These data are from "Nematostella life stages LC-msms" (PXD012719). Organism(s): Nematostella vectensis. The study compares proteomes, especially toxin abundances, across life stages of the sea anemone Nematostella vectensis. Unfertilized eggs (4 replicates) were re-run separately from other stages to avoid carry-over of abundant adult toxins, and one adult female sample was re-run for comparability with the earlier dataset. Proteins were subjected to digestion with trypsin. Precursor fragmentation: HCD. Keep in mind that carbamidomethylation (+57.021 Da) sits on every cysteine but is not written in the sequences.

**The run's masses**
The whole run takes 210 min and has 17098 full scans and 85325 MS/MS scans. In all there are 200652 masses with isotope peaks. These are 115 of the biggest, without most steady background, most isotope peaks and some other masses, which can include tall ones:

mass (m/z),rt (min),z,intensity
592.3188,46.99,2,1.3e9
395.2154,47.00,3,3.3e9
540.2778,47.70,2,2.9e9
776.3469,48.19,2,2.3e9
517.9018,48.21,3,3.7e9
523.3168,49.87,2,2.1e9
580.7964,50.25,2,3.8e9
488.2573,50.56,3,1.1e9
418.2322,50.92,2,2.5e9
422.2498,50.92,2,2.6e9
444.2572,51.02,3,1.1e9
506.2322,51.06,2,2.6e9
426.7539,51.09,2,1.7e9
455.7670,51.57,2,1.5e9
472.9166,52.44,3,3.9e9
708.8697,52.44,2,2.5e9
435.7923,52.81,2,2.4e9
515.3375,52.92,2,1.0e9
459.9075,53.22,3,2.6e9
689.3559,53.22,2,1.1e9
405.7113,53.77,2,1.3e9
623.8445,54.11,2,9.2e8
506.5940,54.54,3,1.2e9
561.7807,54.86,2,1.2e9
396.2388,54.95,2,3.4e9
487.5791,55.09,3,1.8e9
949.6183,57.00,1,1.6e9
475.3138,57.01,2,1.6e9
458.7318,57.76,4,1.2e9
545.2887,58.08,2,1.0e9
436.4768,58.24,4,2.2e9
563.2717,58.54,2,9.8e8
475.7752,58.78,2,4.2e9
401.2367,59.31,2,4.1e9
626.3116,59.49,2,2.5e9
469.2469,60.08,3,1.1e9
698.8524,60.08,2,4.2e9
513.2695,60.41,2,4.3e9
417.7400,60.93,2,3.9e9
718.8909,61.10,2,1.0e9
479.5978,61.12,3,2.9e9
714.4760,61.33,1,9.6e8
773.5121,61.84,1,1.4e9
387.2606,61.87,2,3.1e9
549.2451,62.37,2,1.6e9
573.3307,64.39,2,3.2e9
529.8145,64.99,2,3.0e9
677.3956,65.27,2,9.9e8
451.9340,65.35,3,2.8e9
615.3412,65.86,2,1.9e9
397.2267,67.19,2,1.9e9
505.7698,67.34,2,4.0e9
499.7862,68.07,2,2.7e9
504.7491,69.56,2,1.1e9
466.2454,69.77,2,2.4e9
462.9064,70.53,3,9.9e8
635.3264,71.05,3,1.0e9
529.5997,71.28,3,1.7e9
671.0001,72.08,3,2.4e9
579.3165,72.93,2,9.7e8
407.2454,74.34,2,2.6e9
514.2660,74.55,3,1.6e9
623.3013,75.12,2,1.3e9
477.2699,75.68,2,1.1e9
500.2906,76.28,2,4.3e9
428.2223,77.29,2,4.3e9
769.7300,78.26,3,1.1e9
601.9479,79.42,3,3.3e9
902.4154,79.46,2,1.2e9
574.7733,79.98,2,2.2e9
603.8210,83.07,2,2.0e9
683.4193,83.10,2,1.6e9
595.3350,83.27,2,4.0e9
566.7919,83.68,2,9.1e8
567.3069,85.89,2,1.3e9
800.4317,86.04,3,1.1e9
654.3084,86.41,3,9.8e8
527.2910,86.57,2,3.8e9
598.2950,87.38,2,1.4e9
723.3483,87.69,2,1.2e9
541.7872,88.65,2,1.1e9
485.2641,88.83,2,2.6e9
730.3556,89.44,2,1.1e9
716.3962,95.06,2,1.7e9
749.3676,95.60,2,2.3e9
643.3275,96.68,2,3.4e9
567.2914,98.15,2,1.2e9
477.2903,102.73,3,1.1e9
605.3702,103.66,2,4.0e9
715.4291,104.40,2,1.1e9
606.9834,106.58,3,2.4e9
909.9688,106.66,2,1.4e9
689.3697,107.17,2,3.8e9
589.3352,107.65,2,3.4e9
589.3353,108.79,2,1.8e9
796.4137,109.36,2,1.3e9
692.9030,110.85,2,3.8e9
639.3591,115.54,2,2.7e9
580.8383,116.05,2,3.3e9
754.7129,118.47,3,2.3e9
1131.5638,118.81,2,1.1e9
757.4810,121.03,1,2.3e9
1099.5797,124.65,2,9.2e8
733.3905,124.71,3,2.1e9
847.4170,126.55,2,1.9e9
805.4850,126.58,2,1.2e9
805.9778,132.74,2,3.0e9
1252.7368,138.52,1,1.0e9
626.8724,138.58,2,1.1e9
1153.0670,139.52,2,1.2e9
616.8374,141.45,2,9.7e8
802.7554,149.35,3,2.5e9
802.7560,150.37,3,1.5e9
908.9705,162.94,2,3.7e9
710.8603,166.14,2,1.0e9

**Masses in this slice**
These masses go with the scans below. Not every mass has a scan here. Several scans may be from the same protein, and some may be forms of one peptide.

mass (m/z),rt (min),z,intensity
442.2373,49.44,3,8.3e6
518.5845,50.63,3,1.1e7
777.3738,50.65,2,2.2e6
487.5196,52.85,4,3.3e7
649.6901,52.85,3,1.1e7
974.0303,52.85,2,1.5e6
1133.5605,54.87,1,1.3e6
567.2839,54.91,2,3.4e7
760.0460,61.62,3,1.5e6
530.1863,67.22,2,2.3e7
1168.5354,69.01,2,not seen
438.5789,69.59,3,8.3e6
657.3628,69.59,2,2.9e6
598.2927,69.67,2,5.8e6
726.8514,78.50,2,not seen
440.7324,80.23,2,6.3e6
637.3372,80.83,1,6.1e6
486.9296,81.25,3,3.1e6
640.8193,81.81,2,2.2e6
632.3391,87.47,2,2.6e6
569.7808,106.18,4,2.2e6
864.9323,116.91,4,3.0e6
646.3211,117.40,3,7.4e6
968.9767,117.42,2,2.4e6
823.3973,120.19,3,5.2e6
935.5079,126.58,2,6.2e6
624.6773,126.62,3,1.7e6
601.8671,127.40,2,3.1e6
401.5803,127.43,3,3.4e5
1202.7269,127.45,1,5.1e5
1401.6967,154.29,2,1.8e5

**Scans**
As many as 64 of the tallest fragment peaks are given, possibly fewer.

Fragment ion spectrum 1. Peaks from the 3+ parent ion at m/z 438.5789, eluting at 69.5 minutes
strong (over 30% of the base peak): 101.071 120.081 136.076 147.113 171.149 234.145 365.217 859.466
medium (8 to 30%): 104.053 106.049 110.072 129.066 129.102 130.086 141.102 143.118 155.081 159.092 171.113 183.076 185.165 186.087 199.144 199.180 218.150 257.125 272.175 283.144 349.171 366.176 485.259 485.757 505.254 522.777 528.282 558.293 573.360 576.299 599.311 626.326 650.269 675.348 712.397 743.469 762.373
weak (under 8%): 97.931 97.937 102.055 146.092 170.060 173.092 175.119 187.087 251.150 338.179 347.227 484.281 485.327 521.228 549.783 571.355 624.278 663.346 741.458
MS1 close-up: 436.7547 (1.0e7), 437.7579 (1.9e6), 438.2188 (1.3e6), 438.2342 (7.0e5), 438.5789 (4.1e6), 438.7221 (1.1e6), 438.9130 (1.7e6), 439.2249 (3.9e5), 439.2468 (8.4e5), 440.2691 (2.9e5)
Matched peaks:
* 147.113 = y1 +K
* 234.145 = y2 +S
* 347.227 = y3 +I
* 484.281 = y4 +H
* 599.311 = y5 +D
* 712.397 = y6 +L
* 859.466 = y7 +F
* 522.777 = y9^2+ +GQ
* 558.293 = y10^2+ +A
* 199.144 = b2 +VV
* 129.102 = y1-18
* 130.086 = y1-17
* 485.259 = y8-18^2+
* 485.757 = y8-17^2+
* 549.783 = y10-17^2+
* 171.149 = a2
* 129.066 = int AG
* 143.118 = int VA-28
* 171.113 = int VA
* 186.087 = int GQ
* 251.150 = int HI
* 257.125 = int AGQ
* 338.179 = int HIS
* 366.176 = int LDH
* 101.071 = immonium Q
* 110.072 = immonium H
* 120.081 = immonium F
Leading candidate: VVAGQFLDHISK - near certain
From: Uncharacterized protein (NEMVEDRAFT_v1g239950, A7RQD5)

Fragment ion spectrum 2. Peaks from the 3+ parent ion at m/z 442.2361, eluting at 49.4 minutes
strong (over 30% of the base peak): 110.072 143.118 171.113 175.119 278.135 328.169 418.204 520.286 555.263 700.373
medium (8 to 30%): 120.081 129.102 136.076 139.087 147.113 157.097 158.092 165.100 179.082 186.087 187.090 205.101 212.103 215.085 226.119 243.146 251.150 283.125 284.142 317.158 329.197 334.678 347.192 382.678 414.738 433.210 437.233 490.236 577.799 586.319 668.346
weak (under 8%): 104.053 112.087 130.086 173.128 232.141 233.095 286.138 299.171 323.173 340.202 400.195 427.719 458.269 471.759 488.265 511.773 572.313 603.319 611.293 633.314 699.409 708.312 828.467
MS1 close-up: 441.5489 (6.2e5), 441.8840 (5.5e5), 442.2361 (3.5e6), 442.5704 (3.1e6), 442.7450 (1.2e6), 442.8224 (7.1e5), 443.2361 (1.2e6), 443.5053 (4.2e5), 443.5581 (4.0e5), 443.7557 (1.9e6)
Matched peaks:
* 175.119 = y1 +R
* 232.141 = y2 +G
* 490.236 = y5 +GSN
* 603.319 = y6 +L
* 700.373 = y7 +P
* 828.467 = y8 +K
* 414.738 = y8^2+
* 471.759 = y9^2+ +N
* 520.286 = y10^2+ +P
* 347.192 = y10^3+
* 577.799 = y11^2+ +D
* 171.113 = b2 +GL
* 286.138 = b3 +D
* 158.092 = y1-17
* 511.773 = y10-17^2+
* 143.118 = a2
* 112.087 = immonium R-17
Leading candidate: GLDPNKPLGSNGR - near certain
From: Myotrophin (NEMVEDRAFT_v1g241764, A7RZH7)

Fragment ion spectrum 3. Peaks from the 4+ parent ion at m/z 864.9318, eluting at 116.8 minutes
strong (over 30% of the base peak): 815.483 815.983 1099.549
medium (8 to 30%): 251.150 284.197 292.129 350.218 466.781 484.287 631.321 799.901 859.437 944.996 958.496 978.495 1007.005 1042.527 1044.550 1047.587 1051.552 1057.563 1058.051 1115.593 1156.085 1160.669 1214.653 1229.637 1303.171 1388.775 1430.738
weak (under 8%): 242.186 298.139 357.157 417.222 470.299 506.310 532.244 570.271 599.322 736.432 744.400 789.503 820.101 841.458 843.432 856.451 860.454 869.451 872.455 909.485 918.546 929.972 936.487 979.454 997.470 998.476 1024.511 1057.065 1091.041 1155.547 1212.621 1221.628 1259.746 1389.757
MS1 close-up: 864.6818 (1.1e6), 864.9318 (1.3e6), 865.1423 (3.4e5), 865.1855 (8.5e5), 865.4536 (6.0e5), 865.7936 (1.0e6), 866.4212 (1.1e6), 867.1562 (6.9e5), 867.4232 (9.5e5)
Matched peaks:
* 484.287 = y4
* 599.322 = y5 +D
* 1044.550 = y9
* 1115.593 = y10 +A
* 1214.653 = y11 +V
* 909.485 = y16^2+
* 944.996 = y17^2+ +A
* 1051.552 = y19^2+ +NV
* 1229.637 = y22^2+ +PMQ
* 820.101 = y22^3+
* 1303.171 = y23^2+ +F
* 997.470 = b9
* 841.458 = y7-18
* 936.487 = y17-17^2+
* 979.454 = b9-18
* 998.476 = b9 M+1
Leading candidate: AITEGSYQFPMQNVAFDNKVVAGQFLDHISK picked at isotope +2 - very likely
From: Uncharacterized protein (NEMVEDRAFT_v1g239950, A7RQD5)

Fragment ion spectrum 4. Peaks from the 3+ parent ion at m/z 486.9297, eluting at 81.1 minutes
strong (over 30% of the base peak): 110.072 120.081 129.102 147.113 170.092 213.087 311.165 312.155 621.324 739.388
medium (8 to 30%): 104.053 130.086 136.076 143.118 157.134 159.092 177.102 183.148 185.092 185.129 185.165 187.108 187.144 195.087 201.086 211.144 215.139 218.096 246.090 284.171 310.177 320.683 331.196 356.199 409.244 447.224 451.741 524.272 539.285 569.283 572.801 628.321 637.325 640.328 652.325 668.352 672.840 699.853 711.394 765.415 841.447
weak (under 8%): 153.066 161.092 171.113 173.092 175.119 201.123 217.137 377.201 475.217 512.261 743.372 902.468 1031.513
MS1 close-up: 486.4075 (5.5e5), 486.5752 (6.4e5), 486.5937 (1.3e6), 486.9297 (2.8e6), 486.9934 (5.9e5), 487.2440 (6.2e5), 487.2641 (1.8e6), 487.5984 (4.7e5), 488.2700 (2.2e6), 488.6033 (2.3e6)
Matched peaks:
* 147.113 = y1 +K
* 310.177 = y2 +Y
* 409.244 = y3 +V
* 524.272 = y4 +D
* 621.324 = y5 +P
* 311.165 = y5^2+
* 512.261 = b5
* 569.283 = b6 +G
* 668.352 = b7 +V
* 739.388 = b8 +A
* 129.102 = y1-18
* 130.086 = y1-17
* 177.102 = a2
* 711.394 = a8
* 143.118 = int IG-28
* 171.113 = int IG
* 185.092 = int PD-28
* 195.087 = int GH
* 213.087 = int PD
* 312.155 = int VPD
* 475.217 = int PDVY
* 110.072 = immonium H
* 120.081 = immonium F
* 136.076 = immonium Y
Leading candidate: GFGHIGVAVPDVYK - near certain
From: lactoylglutathione lyase (NEMVEDRAFT_v1g236995, A7S7N5)

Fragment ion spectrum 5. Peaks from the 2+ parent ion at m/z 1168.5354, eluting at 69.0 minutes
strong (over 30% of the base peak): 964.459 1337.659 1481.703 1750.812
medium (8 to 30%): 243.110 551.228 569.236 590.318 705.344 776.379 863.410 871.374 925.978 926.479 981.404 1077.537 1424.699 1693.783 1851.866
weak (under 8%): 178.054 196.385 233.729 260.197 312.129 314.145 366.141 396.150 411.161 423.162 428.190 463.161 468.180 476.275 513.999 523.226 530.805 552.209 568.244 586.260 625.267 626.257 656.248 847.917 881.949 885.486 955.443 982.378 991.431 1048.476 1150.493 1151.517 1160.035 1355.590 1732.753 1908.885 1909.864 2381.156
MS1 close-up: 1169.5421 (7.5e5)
Matched peaks:
* 260.197 = y2 +IK
* 476.275 = y4 +SE
* 590.318 = y5 +N
* 705.344 = y6 +D
* 776.379 = y7 +A
* 863.410 = y8 +S
* 964.459 = y9 +T
* 1077.537 = y10 +I
* 1337.659 = y12 +PY
* 1424.699 = y13 +S
* 1481.703 = y14 +G
* 1693.783 = y16 +PD
* 1750.812 = y17 +G
* 1851.866 = y18 +T
* 1908.885 = y19 +G
* 243.110 = b3 +GAN
* 314.145 = b4 +A
* 428.190 = b5 +N
* 586.260 = b7 +GT
* 411.161 = b5-17
* 468.180 = b6-17
* 568.244 = b7-18
* 569.236 = b7-17
* 625.267 = b8-18
* 626.257 = b8-17
* 981.404 = b12-18
* 982.378 = b12-17
* 1355.590 = b15-17
* 1160.035 = precursor-17^2+
Leading candidate: GANANGTGPDGSPYITSADNSEIK - near certain
From: Myotrophin (NEMVEDRAFT_v1g241764, A7RZH7)

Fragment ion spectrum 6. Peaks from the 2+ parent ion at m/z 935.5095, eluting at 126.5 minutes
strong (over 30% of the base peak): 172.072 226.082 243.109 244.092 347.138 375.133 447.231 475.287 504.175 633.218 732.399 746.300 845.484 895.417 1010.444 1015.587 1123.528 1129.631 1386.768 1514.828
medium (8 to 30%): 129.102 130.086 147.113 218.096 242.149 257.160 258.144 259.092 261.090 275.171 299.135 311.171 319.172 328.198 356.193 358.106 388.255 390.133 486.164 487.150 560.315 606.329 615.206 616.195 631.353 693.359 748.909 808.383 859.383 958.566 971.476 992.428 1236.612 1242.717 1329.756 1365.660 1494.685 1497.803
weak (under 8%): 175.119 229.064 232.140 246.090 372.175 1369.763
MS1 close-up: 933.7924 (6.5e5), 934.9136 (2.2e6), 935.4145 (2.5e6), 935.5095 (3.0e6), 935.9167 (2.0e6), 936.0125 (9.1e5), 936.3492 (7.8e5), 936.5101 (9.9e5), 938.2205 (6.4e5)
Matched peaks:
* 175.119 = y1 +R
* 232.140 = y2 +G
* 319.172 = y3 +S
* 447.231 = y4 +Q
* 560.315 = y5 +I
* 631.353 = y6 +A
* 732.399 = y7 +T
* 845.484 = y8 +I
* 958.566 = y9 +L
* 1015.587 = y10 +G
* 1129.631 = y11 +N
* 1242.717 = y12 +L
* 1329.756 = y13 +S
* 1386.768 = y14 +G
* 1514.828 = y15 +Q
* 172.072 = b2 +GN
* 243.109 = b3 +A
* 356.193 = b4 +I
* 1497.803 = y15-17
* 748.909 = y15-18^2+
* 226.082 = b3-17
* 328.198 = a4
* 242.149 = int IQ
* 258.144 = int GSL
Leading candidate: GNAIQGSLNGLITAIQSGR - near certain
From: Uncharacterized protein (NEMVEDRAFT_v1g239950, A7RQD5)

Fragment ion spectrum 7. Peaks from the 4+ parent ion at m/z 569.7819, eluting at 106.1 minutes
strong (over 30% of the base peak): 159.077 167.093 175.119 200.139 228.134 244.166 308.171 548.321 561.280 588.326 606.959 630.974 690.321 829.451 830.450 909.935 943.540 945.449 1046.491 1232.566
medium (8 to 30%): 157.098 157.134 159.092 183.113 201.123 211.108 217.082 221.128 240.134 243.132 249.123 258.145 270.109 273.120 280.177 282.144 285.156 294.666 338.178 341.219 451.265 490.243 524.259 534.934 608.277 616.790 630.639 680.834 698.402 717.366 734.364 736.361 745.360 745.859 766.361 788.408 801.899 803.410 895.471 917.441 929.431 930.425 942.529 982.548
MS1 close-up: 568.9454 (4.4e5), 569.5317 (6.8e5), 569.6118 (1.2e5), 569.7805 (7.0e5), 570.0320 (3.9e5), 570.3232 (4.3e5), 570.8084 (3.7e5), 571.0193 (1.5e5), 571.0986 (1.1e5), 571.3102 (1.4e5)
Matched peaks:
* 175.119 = y1 +R
* 338.178 = y2 +Y
* 451.265 = y3 +L
* 588.326 = y4 +H
* 294.666 = y4^2+
* 717.366 = y5 +E
* 788.408 = y6 +A
* 917.441 = y7 +E
* 1046.491 = y8 +E
* 1232.566 = y9 +W
* 616.790 = y9^2+
* 680.834 = y10^2+ +K
* 745.360 = y11^2+ +E
* 801.899 = y12^2+ +L
* 534.934 = y12^3+
* 909.935 = y14^2+ +SE
* 606.959 = y14^3+
* 945.449 = y15^2+ +A
* 630.639 = y15^3+
* 159.077 = b2 +SA
* 273.120 = b3 +N
* 608.277 = y9-17^2+
* 736.361 = y11-18^2+
* 159.092 = immonium W
* 630.974 = y15^3+ M+1
* 745.859 = y11^2+ M+1
Leading candidate: SANLASELEKWEEAEHLYR picked at isotope +1 - near certain
From: Tetratricopeptide repeat protein 19, mitochondrial (NEMVEDRAFT_v1g240214, A7RRN8)

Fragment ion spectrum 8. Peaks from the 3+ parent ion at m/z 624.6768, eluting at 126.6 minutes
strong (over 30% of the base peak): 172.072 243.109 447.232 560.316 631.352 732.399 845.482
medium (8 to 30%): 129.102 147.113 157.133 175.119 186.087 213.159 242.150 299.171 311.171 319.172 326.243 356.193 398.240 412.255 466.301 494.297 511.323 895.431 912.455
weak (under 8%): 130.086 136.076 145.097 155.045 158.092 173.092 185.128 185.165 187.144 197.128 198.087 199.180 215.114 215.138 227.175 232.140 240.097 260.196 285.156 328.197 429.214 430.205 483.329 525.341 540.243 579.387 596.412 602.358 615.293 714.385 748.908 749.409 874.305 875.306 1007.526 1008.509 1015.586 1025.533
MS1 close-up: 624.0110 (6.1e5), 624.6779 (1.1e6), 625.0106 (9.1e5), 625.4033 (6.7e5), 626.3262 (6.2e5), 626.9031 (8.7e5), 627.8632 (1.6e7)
Matched peaks:
* 175.119 = y1 +R
* 232.140 = y2 +G
* 319.172 = y3 +S
* 447.232 = y4 +Q
* 560.316 = y5 +I
* 631.352 = y6 +A
* 732.399 = y7 +T
* 845.482 = y8 +I
* 1015.586 = y10 +GL
* 172.072 = b2 +GN
* 243.109 = b3 +A
* 356.193 = b4 +I
* 912.455 = b10
* 1025.533 = b11 +L
* 158.092 = y1-17
* 430.205 = y4-17
* 714.385 = y7-18
* 748.908 = y15-18^2+
* 749.409 = y15-17^2+
* 155.045 = b2-17
* 895.431 = b10-17
* 1007.526 = b11-18
* 1008.509 = b11-17
* 215.114 = a3
* 328.197 = a4
* 145.097 = int TA-28
* 157.133 = int AI-28
* 173.092 = int TA
* 185.128 = int AI
* 186.087 = int NA
* 187.144 = int IT-28
* 197.128 = int IT-18
* 199.180 = int LI-28
* 215.138 = int IT
* 227.175 = int LI
* 242.150 = int IQ
* 285.156 = int LNG
* 299.171 = int NAI
* 398.240 = int LNGL
Leading candidate: GNAIQGSLNGLITAIQSGR picked at isotope +2 - near certain
From: Uncharacterized protein (NEMVEDRAFT_v1g239950, A7RQD5)

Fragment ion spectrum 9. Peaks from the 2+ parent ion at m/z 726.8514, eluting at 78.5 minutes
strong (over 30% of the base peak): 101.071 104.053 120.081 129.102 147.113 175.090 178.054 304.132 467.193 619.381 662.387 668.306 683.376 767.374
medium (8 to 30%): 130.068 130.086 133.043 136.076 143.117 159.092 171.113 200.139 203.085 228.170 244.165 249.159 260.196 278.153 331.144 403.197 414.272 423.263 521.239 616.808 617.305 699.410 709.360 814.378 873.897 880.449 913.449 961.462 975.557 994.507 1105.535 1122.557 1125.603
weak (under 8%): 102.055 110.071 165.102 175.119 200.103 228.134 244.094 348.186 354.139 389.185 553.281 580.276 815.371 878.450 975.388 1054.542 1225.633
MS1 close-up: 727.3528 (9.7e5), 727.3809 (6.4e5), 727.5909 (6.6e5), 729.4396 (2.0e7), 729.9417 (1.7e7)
Matched peaks:
* 147.113 = y1 +K
* 278.153 = y2 +M
* 521.239 = y4 +NE
* 668.306 = y5 +F
* 767.374 = y6 +V
* 880.449 = y7 +L
* 994.507 = y8 +N
* 1122.557 = y9 +Q
* 203.085 = b2 +MA
* 331.144 = b3 +Q
* 129.102 = y1-18
* 130.086 = y1-17
* 389.185 = y3-18
* 1105.535 = y9-17
* 616.808 = y10-18^2+
* 617.305 = y10-17^2+
* 175.090 = a2
* 101.071 = immonium Q
* 102.055 = immonium E
* 104.053 = immonium M
* 120.081 = immonium F
Leading candidate: MAQQNLVFNEMK - near certain
From: Uncharacterized protein (NEMVEDRAFT_v1g50857, A7SRZ4)

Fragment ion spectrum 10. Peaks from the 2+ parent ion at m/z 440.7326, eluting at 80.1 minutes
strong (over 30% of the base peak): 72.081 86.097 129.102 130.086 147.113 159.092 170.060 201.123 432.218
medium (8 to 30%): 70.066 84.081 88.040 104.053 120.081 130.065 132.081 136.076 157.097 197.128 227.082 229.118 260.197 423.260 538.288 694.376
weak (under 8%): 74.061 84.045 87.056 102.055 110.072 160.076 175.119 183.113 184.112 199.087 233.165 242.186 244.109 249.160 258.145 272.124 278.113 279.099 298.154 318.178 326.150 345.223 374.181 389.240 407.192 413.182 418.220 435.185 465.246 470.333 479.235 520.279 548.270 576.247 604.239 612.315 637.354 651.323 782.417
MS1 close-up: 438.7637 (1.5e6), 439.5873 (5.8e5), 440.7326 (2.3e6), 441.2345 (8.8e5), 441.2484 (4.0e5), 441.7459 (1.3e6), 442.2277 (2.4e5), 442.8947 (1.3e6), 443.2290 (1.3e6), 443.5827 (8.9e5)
Matched peaks:
* 147.113 = y1 +K
* 260.197 = y2 +L
* 423.260 = y3 +Y
* 538.288 = y4 +D
* 637.354 = y5 +V
* 694.376 = y6 +G
* 244.109 = b2 +WG
* 129.102 = y1-18
* 130.086 = y1-17
* 242.186 = y2-18
* 520.279 = y4-18
* 432.218 = precursor-17^2+
* 272.124 = int GVD
* 279.099 = int DY
* 435.185 = int GVDY
* 72.081 = immonium V
* 84.081 = immonium K-17
* 86.097 = immonium L/I
* 88.040 = immonium D
* 136.076 = immonium Y
* 159.092 = immonium W
Leading candidate: WGVDYLK - near certain
From: Alpha-galactosidase (NEMVEDRAFT_v1g147994, A7T6L9)
Apparently also in the isolation window: VGLFFGNK, 2+, precursor 441.25. Ions: b2 157.097, y3 318.178, y4 465.246, y5 612.315, y7 782.417

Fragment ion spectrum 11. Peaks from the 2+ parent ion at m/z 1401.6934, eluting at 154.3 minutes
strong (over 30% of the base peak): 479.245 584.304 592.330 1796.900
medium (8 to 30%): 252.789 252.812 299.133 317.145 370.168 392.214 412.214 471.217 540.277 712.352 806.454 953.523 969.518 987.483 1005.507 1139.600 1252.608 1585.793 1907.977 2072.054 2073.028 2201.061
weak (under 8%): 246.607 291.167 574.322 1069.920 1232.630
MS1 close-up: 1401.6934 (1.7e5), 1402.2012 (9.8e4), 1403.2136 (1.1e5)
Matched peaks:
* 291.167 = y3 +SGK
* 392.214 = y4 +T
* 479.245 = y5 +S
* 592.330 = y6 +I
* 806.454 = y8 +TI
* 953.523 = y9 +F
* 1139.600 = y10 +W
* 1585.793 = y13 +PYW
* 1796.900 = y15 +PN
* 2072.054 = y17 +FQ
* 317.145 = b4
* 1005.507 = b10
* 574.322 = y6-18
* 299.133 = b4-18
* 370.168 = b5-18
* 471.217 = b6-18
* 584.304 = b7-18
* 712.352 = b8-18
* 987.483 = b10-18
Leading candidate: ATSGATIQFQPNPYWWFTIISTSGK picked at isotope +1 - likely / ATSGATIQ[Deamidated]FQPNPYWWFTIISTSGK - long shot
Deamidation and a 13C precursor both add about 1 Da.
From: Uncharacterized protein (NEMVEDRAFT_v1g239950, A7RQD5)

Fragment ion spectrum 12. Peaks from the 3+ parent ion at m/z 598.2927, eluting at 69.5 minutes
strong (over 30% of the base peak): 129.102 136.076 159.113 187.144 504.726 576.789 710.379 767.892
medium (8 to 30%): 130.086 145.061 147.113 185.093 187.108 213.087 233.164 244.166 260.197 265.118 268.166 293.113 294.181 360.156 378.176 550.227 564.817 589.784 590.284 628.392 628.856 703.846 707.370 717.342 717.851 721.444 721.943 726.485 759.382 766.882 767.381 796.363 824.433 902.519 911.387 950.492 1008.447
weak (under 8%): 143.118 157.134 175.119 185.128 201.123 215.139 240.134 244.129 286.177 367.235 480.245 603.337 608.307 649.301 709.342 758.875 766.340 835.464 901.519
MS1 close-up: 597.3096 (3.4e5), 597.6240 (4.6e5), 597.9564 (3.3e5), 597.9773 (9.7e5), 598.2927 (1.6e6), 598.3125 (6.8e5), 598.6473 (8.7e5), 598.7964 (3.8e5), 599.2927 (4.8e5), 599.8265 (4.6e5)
Matched peaks:
* 147.113 = y1 +K
* 260.197 = y2 +I
* 603.337 = y5 +DEV
* 717.342 = y12^2+
* 766.882 = y13^2+ +V
* 766.340 = b13^2+
* 129.102 = y1-18
* 130.086 = y1-17
* 717.851 = y12^2+ M+1
* 767.381 = y13^2+ M+1
Leading candidate: EEVNCEDKAIDEVIK picked at isotope +2 - toss-up
From: Replication factor C subunit 4 (NEMVEDRAFT_v1g166761, A7S5R5), if the peptide is right

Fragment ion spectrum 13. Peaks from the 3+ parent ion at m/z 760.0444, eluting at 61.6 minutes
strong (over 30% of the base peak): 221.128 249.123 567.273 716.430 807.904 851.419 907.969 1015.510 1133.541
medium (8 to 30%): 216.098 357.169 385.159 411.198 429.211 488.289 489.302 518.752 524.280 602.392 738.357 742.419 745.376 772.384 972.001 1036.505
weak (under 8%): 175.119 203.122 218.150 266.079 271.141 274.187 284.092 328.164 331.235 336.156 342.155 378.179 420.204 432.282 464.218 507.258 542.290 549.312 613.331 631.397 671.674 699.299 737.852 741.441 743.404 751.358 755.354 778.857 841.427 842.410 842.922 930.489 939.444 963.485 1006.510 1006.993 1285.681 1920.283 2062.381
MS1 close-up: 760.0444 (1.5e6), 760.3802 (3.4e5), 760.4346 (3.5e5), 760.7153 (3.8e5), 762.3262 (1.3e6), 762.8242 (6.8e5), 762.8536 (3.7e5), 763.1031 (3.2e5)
Matched peaks:
* 488.289 = y4
* 745.376 = y6 +PC
* 930.489 = y8 +GK
* 772.384 = y14^2+
* 807.904 = y15^2+ +A
* 851.419 = y16^2+ +S
* 907.969 = y17^2+ +L
* 972.001 = y18^2+ +Q
* 1015.510 = y19^2+ +S
* 249.123 = b2 +TF
* 336.156 = b3 +S
* 464.218 = b4 +Q
* 842.410 = y16-18^2+
* 842.922 = y16-17^2+
* 963.485 = y18-17^2+
* 1006.510 = y19-18^2+
* 1006.993 = y19-17^2+
* 221.128 = a2
* 216.098 = int SQ
Leading candidate: TFSQLSASASRPDGKPCPPFK - very likely
From: Replication factor C subunit 4 (NEMVEDRAFT_v1g166761, A7S5R5)

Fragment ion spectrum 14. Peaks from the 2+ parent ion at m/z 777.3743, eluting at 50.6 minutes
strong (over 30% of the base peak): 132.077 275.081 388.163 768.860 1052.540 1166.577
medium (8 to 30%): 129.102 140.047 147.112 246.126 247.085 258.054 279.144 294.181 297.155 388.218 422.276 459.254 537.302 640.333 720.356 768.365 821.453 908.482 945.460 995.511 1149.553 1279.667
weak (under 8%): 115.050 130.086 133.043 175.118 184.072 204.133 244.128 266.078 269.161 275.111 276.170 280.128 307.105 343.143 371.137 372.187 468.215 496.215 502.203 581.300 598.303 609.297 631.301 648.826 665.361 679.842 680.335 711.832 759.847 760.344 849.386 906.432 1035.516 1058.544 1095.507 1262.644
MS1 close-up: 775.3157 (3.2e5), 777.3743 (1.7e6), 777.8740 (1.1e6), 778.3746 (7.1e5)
Matched peaks:
* 147.112 = y1 +K
* 294.181 = y2 +F
* 422.276 = y3 +K
* 537.302 = y4 +D
* 665.361 = y5 +Q
* 821.453 = y7 +GV
* 908.482 = y8 +S
* 995.511 = y9 +S
* 1052.540 = y10 +G
* 1166.577 = y11 +N
* 1279.667 = y12 +L
* 640.333 = y12^2+
* 720.356 = y13^2+ +C
* 275.081 = b2 +NC
* 388.163 = b3 +L
* 502.203 = b4 +N
* 129.102 = y1-18
* 130.086 = y1-17
* 276.170 = y2-18
* 1035.516 = y10-17
* 1149.553 = y11-17
* 1262.644 = y12-17
* 711.832 = y13-17^2+
* 258.054 = b2-17
* 371.137 = b3-17
* 247.085 = a2
* 768.365 = precursor-18^2+
* 768.860 = precursor-17^2+
* 244.128 = int DK
* 372.187 = int QDK
* 133.043 = immonium C(cam)
Leading candidate: NCLNGSSGVQDKFK - near certain
From: Uncharacterized protein (NEMVEDRAFT_v1g244734, A7SEN9)

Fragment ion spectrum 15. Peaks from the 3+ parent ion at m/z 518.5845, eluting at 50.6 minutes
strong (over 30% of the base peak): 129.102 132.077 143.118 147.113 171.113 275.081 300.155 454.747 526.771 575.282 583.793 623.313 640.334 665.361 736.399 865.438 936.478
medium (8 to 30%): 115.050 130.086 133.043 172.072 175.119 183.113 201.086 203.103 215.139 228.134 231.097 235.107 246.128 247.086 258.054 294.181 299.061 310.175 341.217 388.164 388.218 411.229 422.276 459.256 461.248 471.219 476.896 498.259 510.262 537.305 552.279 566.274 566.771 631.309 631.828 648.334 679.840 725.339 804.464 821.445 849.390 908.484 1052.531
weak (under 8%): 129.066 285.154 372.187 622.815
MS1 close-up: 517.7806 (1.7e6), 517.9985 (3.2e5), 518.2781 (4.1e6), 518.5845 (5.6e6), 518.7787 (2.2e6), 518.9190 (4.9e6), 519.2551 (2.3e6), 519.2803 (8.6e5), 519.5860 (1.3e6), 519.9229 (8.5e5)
The same neutral mass as scan 14, at another charge and at about the same time. The peaks in common include that scan's y2, y3, y4, y5, y7, y8, y10 and y12^2+.
Matched peaks:
* 147.113 = y1 +K
* 294.181 = y2 +F
* 422.276 = y3 +K
* 537.305 = y4 +D
* 665.361 = y5 +Q
* 821.445 = y7 +GV
* 411.229 = y7^2+
* 908.484 = y8 +S
* 454.747 = y8^2+
* 498.259 = y9^2+ +S
* 1052.531 = y10 +G
* 526.771 = y10^2+
* 583.793 = y11^2+ +N
* 640.334 = y12^2+ +L
* 275.081 = b2 +NC
* 388.164 = b3 +L
* 129.102 = y1-18
* 130.086 = y1-17
* 648.334 = y5-17
* 575.282 = y11-17^2+
* 631.828 = y12-17^2+
* 258.054 = b2-17
* 247.086 = a2
* 285.154 = int LNG
* 372.187 = int QDK
* 133.043 = immonium C(cam)
Leading candidate: NCLNGSSGVQDKFK - near certain
From: Uncharacterized protein (NEMVEDRAFT_v1g244734, A7SEN9)

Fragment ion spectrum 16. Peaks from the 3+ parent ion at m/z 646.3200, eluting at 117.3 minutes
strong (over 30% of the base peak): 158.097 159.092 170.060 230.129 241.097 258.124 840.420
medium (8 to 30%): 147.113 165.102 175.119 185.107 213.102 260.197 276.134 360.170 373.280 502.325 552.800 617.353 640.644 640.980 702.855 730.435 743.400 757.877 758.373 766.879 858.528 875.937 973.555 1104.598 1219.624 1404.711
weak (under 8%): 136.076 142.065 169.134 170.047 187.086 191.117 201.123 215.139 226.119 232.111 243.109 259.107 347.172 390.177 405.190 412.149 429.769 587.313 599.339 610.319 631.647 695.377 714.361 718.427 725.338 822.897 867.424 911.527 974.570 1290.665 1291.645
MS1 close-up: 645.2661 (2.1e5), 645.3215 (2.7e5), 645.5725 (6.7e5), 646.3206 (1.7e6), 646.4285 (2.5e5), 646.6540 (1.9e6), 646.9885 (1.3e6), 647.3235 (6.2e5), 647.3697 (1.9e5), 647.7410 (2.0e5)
Matched peaks:
* 147.113 = y1 +K
* 260.197 = y2 +L
* 373.280 = y3 +L
* 502.325 = y4 +E
* 617.353 = y5 +D
* 730.435 = y6 +I
* 858.528 = y7 +K
* 429.769 = y7^2+
* 973.555 = y8 +D
* 1104.598 = y9 +M
* 552.800 = y9^2+
* 1219.624 = y10 +D
* 610.319 = y10^2+
* 1290.665 = y11 +A
* 1404.711 = y12 +N
* 702.855 = y12^2+
* 766.879 = y13^2+ +Q
* 840.420 = y14^2+ +F
* 875.937 = y15^2+ +A
* 258.124 = b2 +WA
* 405.190 = b3 +F
* 599.339 = y5-18
* 757.877 = y13-18^2+
* 758.373 = y13-17^2+
* 867.424 = y15-17^2+
* 230.129 = a2
* 640.644 = precursor-17^3+
* 243.109 = int QN
* 276.134 = int FQ
* 347.172 = int AFQ
* 390.177 = int FQN
* 159.092 = immonium W
* 640.980 = precursor-17^3+ M+1
Leading candidate: WAFQNADMDKIDELLK - near certain
From: Myotrophin (NEMVEDRAFT_v1g241764, A7RZH7)

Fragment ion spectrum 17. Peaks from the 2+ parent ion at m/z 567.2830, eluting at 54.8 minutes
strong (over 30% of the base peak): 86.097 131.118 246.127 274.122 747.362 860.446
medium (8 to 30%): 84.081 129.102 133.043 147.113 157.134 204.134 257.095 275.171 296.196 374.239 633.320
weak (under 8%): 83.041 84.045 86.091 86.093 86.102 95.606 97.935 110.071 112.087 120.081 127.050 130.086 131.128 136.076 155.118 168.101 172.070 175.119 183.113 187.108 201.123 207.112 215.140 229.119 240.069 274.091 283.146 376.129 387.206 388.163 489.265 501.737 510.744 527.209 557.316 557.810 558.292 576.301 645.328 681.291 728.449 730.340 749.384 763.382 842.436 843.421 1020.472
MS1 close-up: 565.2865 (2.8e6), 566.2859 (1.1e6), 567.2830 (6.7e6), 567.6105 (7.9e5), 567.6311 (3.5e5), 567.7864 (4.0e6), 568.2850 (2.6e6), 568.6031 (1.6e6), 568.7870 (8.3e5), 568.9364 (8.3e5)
Matched peaks:
* 147.113 = y1 +K
* 204.134 = y2 +G
* 275.171 = y3 +A
* 374.239 = y4 +V
* 489.265 = y5 +D
* 576.301 = y6 +S
* 633.320 = y7 +G
* 747.362 = y8 +N
* 860.446 = y9 +L
* 1020.472 = y10 +C
* 510.744 = y10^2+
* 274.122 = b2 +LC
* 387.206 = b3 +L
* 129.102 = y1-18
* 130.086 = y1-17
* 187.108 = y2-17
* 558.292 = y6-18
* 730.340 = y8-17
* 842.436 = y9-18
* 843.421 = y9-17
* 501.737 = y10-18^2+
* 246.127 = a2
* 172.070 = int NG
* 388.163 = int CLN
* 84.081 = immonium K-17
* 86.097 = immonium L/I
* 133.043 = immonium C(cam)
Leading candidate: LCLNGSDVAGK - near certain
From: Uncharacterized protein (NEMVEDRAFT_v1g244734, A7SEN9)

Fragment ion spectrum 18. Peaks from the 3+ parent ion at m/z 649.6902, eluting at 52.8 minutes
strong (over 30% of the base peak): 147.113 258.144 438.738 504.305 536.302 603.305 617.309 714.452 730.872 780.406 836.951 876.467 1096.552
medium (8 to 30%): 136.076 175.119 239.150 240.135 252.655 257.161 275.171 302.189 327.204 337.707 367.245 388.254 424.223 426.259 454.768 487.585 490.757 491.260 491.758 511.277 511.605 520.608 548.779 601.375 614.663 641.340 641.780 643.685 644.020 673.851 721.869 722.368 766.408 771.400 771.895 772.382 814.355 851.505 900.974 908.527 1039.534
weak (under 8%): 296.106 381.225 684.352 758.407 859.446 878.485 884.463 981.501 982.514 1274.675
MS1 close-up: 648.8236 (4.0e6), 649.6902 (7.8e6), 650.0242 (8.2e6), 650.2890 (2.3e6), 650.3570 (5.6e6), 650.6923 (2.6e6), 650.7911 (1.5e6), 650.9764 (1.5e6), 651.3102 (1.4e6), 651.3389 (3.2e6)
Matched peaks:
* 147.113 = y1 +K
* 275.171 = y2 +Q
* 388.254 = y3 +I
* 714.452 = y6 +LNV
* 851.505 = y7 +H
* 426.259 = y7^2+
* 908.527 = y8 +G
* 454.768 = y8^2+
* 536.302 = y9^2+ +Y
* 367.245 = b3 +RPI
* 504.305 = b4 +H
* 252.655 = b4^2+
* 302.189 = b5^2+ +V
* 337.707 = b6^2+ +A
* 381.225 = b7^2+ +S
* 876.467 = b8 +D
* 438.738 = b8^2+
* 1039.534 = b9 +Y
* 1096.552 = b10 +G
* 548.779 = b10^2+
* 617.309 = b11^2+ +H
* 673.851 = b12^2+ +L
* 730.872 = b13^2+ +N
* 780.406 = b14^2+ +V
* 836.951 = b15^2+ +I
* 900.974 = b16^2+ +Q
* 257.161 = y2-18
* 258.144 = y2-17
* 175.119 = b3-18^2+
* 859.446 = b8-17
* 721.869 = b13-18^2+
* 771.400 = b14-18^2+
* 771.895 = b14-17^2+
* 643.685 = precursor-18^3+
* 644.020 = precursor-17^3+
* 327.204 = int LNV
* 136.076 = immonium Y
* 722.368 = b13-18^2+ M+1
Leading candidate: RPIHVASDYGHLNVIQK - near certain
From: Myotrophin (NEMVEDRAFT_v1g241764, A7RZH7)

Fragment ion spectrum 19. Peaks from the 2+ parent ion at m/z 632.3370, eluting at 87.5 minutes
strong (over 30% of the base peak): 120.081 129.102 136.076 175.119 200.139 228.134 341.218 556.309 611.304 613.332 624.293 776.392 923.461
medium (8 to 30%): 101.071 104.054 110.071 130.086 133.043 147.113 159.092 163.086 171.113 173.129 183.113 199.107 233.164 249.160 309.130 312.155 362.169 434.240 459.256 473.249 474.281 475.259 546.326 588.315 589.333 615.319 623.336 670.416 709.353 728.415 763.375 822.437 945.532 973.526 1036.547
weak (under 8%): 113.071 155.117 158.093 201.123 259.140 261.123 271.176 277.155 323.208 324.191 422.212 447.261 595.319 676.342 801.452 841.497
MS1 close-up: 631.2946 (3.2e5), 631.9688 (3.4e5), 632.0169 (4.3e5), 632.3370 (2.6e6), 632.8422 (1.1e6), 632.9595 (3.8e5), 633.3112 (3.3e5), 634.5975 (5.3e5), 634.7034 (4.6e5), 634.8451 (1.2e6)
Matched peaks:
* 147.113 = y1 +K
* 459.256 = y5
* 556.309 = y6 +P
* 613.332 = y7 +G
* 776.392 = y8 +Y
* 923.461 = y9 +F
* 1036.547 = y10 +L
* 228.134 = b2 +NL
* 341.218 = b3 +L
* 129.102 = y1-18
* 130.086 = y1-17
* 595.319 = y7-18
* 323.208 = b3-18
* 324.191 = b3-17
* 200.139 = a2
* 623.336 = precursor-18^2+
* 120.081 = immonium F
* 136.076 = immonium Y
Leading candidate: NLLFYGPPGTGK - very likely
From: Replication factor C subunit 4 (NEMVEDRAFT_v1g166761, A7S5R5)

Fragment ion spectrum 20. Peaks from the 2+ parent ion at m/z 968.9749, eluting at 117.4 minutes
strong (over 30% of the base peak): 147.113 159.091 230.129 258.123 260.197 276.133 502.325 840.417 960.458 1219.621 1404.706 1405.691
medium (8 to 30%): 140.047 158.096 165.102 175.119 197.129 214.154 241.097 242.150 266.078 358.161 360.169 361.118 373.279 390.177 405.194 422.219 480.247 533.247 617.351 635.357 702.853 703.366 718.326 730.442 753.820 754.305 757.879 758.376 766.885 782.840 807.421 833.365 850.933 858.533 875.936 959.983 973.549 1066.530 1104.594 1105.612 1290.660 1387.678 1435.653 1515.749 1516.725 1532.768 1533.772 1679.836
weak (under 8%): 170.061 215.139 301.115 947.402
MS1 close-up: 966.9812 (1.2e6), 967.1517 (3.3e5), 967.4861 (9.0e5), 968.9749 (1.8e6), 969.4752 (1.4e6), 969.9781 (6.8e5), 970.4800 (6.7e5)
The same neutral mass as scan 16, in a different charge state and at about the same time. Recurring here: that scan's y9, y10, y11, y12, y12^2+, y13^2+, y14^2+ and y15^2+.
Matched peaks:
* 147.113 = y1 +K
* 260.197 = y2 +L
* 373.279 = y3 +L
* 502.325 = y4 +E
* 617.351 = y5 +D
* 730.442 = y6 +I
* 858.533 = y7 +K
* 973.549 = y8 +D
* 1104.594 = y9 +M
* 1219.621 = y10 +D
* 1290.660 = y11 +A
* 1404.706 = y12 +N
* 702.853 = y12^2+
* 1532.768 = y13 +Q
* 766.885 = y13^2+
* 1679.836 = y14 +F
* 840.417 = y14^2+
* 875.936 = y15^2+ +A
* 258.123 = b2 +WA
* 405.194 = b3 +F
* 533.247 = b4 +Q
* 718.326 = b6 +NA
* 833.365 = b7 +D
* 1435.653 = b12
* 782.840 = b13^2+ +E
* 1387.678 = y12-17
* 1515.749 = y13-17
* 757.879 = y13-18^2+
* 758.376 = y13-17^2+
* 230.129 = a2
* 959.983 = precursor-18^2+
* 960.458 = precursor-17^2+
* 276.133 = int FQ
* 301.115 = int NAD
* 358.161 = int IDE
* 390.177 = int FQN
* 159.091 = immonium W
* 1533.772 = y13 M+1
Leading candidate: WAFQNADMDKIDELLK - near certain
From: Myotrophin (NEMVEDRAFT_v1g241764, A7RZH7)

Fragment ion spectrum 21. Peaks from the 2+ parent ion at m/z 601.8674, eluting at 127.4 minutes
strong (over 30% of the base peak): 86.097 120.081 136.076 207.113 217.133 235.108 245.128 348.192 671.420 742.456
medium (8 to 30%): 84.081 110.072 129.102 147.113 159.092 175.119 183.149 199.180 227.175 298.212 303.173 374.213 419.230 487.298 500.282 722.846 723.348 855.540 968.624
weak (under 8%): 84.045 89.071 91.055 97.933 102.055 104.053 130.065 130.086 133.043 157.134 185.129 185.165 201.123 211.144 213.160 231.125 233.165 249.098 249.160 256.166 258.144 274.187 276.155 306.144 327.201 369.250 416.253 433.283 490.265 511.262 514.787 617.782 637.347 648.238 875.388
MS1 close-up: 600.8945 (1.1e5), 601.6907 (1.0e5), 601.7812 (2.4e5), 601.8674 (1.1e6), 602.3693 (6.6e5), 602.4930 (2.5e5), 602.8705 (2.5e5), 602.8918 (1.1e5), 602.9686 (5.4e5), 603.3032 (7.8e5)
Matched peaks:
* 175.119 = y1 +R
* 303.173 = y3 +GA
* 374.213 = y4 +A
* 487.298 = y5 +L
* 671.420 = y7 +AI
* 742.456 = y8 +A
* 855.540 = y9 +L
* 968.624 = y10 +L
* 235.108 = b2 +YA
* 348.192 = b3 +L
* 207.113 = a2
* 157.134 = int AL-28
* 185.129 = int AL
* 199.180 = int LL-28
* 227.175 = int LL
* 256.166 = int LAA
* 298.212 = int ALL
* 369.250 = int ALLA
* 86.097 = immonium L/I
* 136.076 = immonium Y
Leading candidate: YALLAAILAGAR - near certain
From: Uncharacterized protein (NEMVEDRAFT_v1g239950, A7RQD5)

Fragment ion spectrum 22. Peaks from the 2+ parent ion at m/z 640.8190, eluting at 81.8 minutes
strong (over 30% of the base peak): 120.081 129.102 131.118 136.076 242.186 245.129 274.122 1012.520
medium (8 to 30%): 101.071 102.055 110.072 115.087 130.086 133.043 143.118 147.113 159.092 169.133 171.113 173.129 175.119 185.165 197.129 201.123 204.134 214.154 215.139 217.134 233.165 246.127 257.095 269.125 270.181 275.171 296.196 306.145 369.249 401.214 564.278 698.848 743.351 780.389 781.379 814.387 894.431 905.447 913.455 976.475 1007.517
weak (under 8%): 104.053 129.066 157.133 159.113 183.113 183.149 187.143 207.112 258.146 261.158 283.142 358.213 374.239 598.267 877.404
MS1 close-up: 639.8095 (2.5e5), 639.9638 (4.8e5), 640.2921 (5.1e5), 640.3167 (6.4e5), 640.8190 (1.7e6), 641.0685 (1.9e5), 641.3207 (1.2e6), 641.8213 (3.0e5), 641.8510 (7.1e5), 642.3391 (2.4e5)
Matched peaks:
* 147.113 = y1 +K
* 204.134 = y2 +G
* 275.171 = y3 +A
* 374.239 = y4 +V
* 780.389 = y8
* 894.431 = y9 +N
* 1007.517 = y10 +L
* 274.122 = b2 +LC
* 129.102 = y1-18
* 130.086 = y1-17
* 258.146 = y3-17
* 877.404 = y9-17
* 246.127 = a2
* 120.081 = immonium F
* 133.043 = immonium C(cam)
Leading candidate: LCLNGSFDVAGK - near certain
From: Uncharacterized protein (NEMVEDRAFT_v1g244734, A7SEN9)

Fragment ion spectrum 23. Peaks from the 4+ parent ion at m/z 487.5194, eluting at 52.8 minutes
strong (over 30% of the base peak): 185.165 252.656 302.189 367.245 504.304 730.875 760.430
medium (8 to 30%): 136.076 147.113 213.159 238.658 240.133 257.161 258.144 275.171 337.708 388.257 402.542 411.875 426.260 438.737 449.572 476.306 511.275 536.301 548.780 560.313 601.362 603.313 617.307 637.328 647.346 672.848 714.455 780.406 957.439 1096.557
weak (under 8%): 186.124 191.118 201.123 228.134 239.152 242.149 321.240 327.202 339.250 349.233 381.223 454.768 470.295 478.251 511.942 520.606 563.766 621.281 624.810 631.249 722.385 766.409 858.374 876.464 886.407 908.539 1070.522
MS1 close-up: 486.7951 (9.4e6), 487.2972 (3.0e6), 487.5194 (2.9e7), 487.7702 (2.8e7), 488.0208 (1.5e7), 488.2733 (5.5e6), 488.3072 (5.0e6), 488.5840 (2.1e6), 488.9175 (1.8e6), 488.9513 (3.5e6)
The same neutral mass as scan 18, at another charge and at about the same time. Shared peaks include that scan's y1, y2, y3, y6, y7^2+, y8, y8^2+ and y9^2+.
Matched peaks:
* 147.113 = y1 +K
* 275.171 = y2 +Q
* 388.257 = y3 +I
* 601.362 = y5 +NV
* 714.455 = y6 +L
* 426.260 = y7^2+ +H
* 908.539 = y8 +G
* 454.768 = y8^2+
* 536.301 = y9^2+ +Y
* 637.328 = y11^2+ +SD
* 672.848 = y12^2+ +A
* 722.385 = y13^2+ +V
* 367.245 = b3 +RPI
* 504.304 = b4 +H
* 252.656 = b4^2+
* 302.189 = b5^2+ +V
* 337.708 = b6^2+ +A
* 381.223 = b7^2+ +S
* 876.464 = b8 +D
* 438.737 = b8^2+
* 1096.557 = b10 +YG
* 548.780 = b10^2+
* 617.307 = b11^2+ +H
* 411.875 = b11^3+
* 449.572 = b12^3+ +L
* 730.875 = b13^2+ +N
* 780.406 = b14^2+ +V
* 520.606 = b14^3+
* 257.161 = y2-18
* 258.144 = y2-17
* 470.295 = y4-17
* 349.233 = b3-18
* 339.250 = a3
* 476.306 = a4
* 185.165 = int VI-28
* 213.159 = int VI
* 228.134 = int LN
* 242.149 = int IQ
* 327.202 = int LNV
* 136.076 = immonium Y
Leading candidate: RPIHVASDYGHLNVIQK - near certain
From: Myotrophin (NEMVEDRAFT_v1g241764, A7RZH7)

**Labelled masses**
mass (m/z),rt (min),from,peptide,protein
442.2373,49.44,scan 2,GLDPNKPLGSNGR,Myotrophin (A7RZH7)
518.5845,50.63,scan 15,NCLNGSSGVQDKFK,Uncharacterized protein (A7SEN9)
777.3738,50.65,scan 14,NCLNGSSGVQDKFK,Uncharacterized protein (A7SEN9)
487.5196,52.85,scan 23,RPIHVASDYGHLNVIQK,Myotrophin (A7RZH7)
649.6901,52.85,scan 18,RPIHVASDYGHLNVIQK,Myotrophin (A7RZH7)
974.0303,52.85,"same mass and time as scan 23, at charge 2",RPIHVASDYGHLNVIQK,Myotrophin (A7RZH7)
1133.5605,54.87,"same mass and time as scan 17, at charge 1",LCLNGSDVAGK,Uncharacterized protein (A7SEN9)
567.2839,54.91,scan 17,LCLNGSDVAGK,Uncharacterized protein (A7SEN9)
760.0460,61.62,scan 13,TFSQLSASASRPDGKPCPPFK,Replication factor C subunit 4 (A7S5R5)
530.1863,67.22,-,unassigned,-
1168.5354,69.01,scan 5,GANANGTGPDGSPYITSADNSEIK,Myotrophin (A7RZH7)
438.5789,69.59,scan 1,VVAGQFLDHISK,Uncharacterized protein (A7RQD5)
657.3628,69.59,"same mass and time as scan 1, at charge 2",VVAGQFLDHISK,Uncharacterized protein (A7RQD5)
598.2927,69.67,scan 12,EEVNCEDKAIDEVIK picked at isotope +2 (uncertain),"Replication factor C subunit 4 (A7S5R5), if the peptide is right"
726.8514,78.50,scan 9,MAQQNLVFNEMK,Uncharacterized protein (A7SRZ4)
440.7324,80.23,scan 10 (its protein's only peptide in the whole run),WGVDYLK,Alpha-galactosidase (A7T6L9) (rests on one peptide)
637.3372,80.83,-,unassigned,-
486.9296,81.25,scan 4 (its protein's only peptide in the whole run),GFGHIGVAVPDVYK,lactoylglutathione lyase (A7S7N5) (rests on one peptide)
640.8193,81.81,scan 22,LCLNGSFDVAGK,Uncharacterized protein (A7SEN9)
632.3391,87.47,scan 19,NLLFYGPPGTGK,Replication factor C subunit 4 (A7S5R5)
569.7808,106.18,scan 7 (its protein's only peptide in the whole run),SANLASELEKWEEAEHLYR picked at isotope +1,"Tetratricopeptide repeat protein 19, mitochondrial (A7RRN8) (rests on one peptide)"
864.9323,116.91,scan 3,AITEGSYQFPMQNVAFDNKVVAGQFLDHISK picked at isotope +2,Uncharacterized protein (A7RQD5)
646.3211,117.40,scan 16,WAFQNADMDKIDELLK,Myotrophin (A7RZH7)
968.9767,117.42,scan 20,WAFQNADMDKIDELLK,Myotrophin (A7RZH7)
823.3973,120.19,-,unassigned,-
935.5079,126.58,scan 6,GNAIQGSLNGLITAIQSGR,Uncharacterized protein (A7RQD5)
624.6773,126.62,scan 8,GNAIQGSLNGLITAIQSGR picked at isotope +2,Uncharacterized protein (A7RQD5)
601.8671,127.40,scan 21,YALLAAILAGAR,Uncharacterized protein (A7RQD5)
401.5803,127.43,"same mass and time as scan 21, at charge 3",YALLAAILAGAR,Uncharacterized protein (A7RQD5)
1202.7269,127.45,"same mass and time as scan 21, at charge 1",YALLAAILAGAR,Uncharacterized protein (A7RQD5)
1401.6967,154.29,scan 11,ATSGATIQFQPNPYWWFTIISTSGK picked at isotope +1 (uncertain),Uncharacterized protein (A7RQD5)

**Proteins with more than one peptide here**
- Scans 1, 3, 6, 8, 11 and 21: 5 peptides of Uncharacterized protein (NEMVEDRAFT_v1g239950, A7RQD5). These scans cover residues 57-68, 188-243 and 284-302 of its 513 residues.
- Scans 2, 5, 16, 18, 20 and 23: 4 peptides of Myotrophin (NEMVEDRAFT_v1g241764, A7RZH7). These scans cover residues 7-22, 24-53 and 91-114 of its 123 residues.
- Scans 13 and 19: 2 peptides of Replication factor C subunit 4 (NEMVEDRAFT_v1g166761, A7S5R5). These scans cover residues 66-77 and 118-138 of its 357 residues. Scan 12 may belong here too.
- Scans 14, 15, 17 and 22: 3 peptides of Uncharacterized protein (NEMVEDRAFT_v1g244734, A7SEN9). These scans cover residues 92-105, 188-199 and 288-298 of its 348 residues.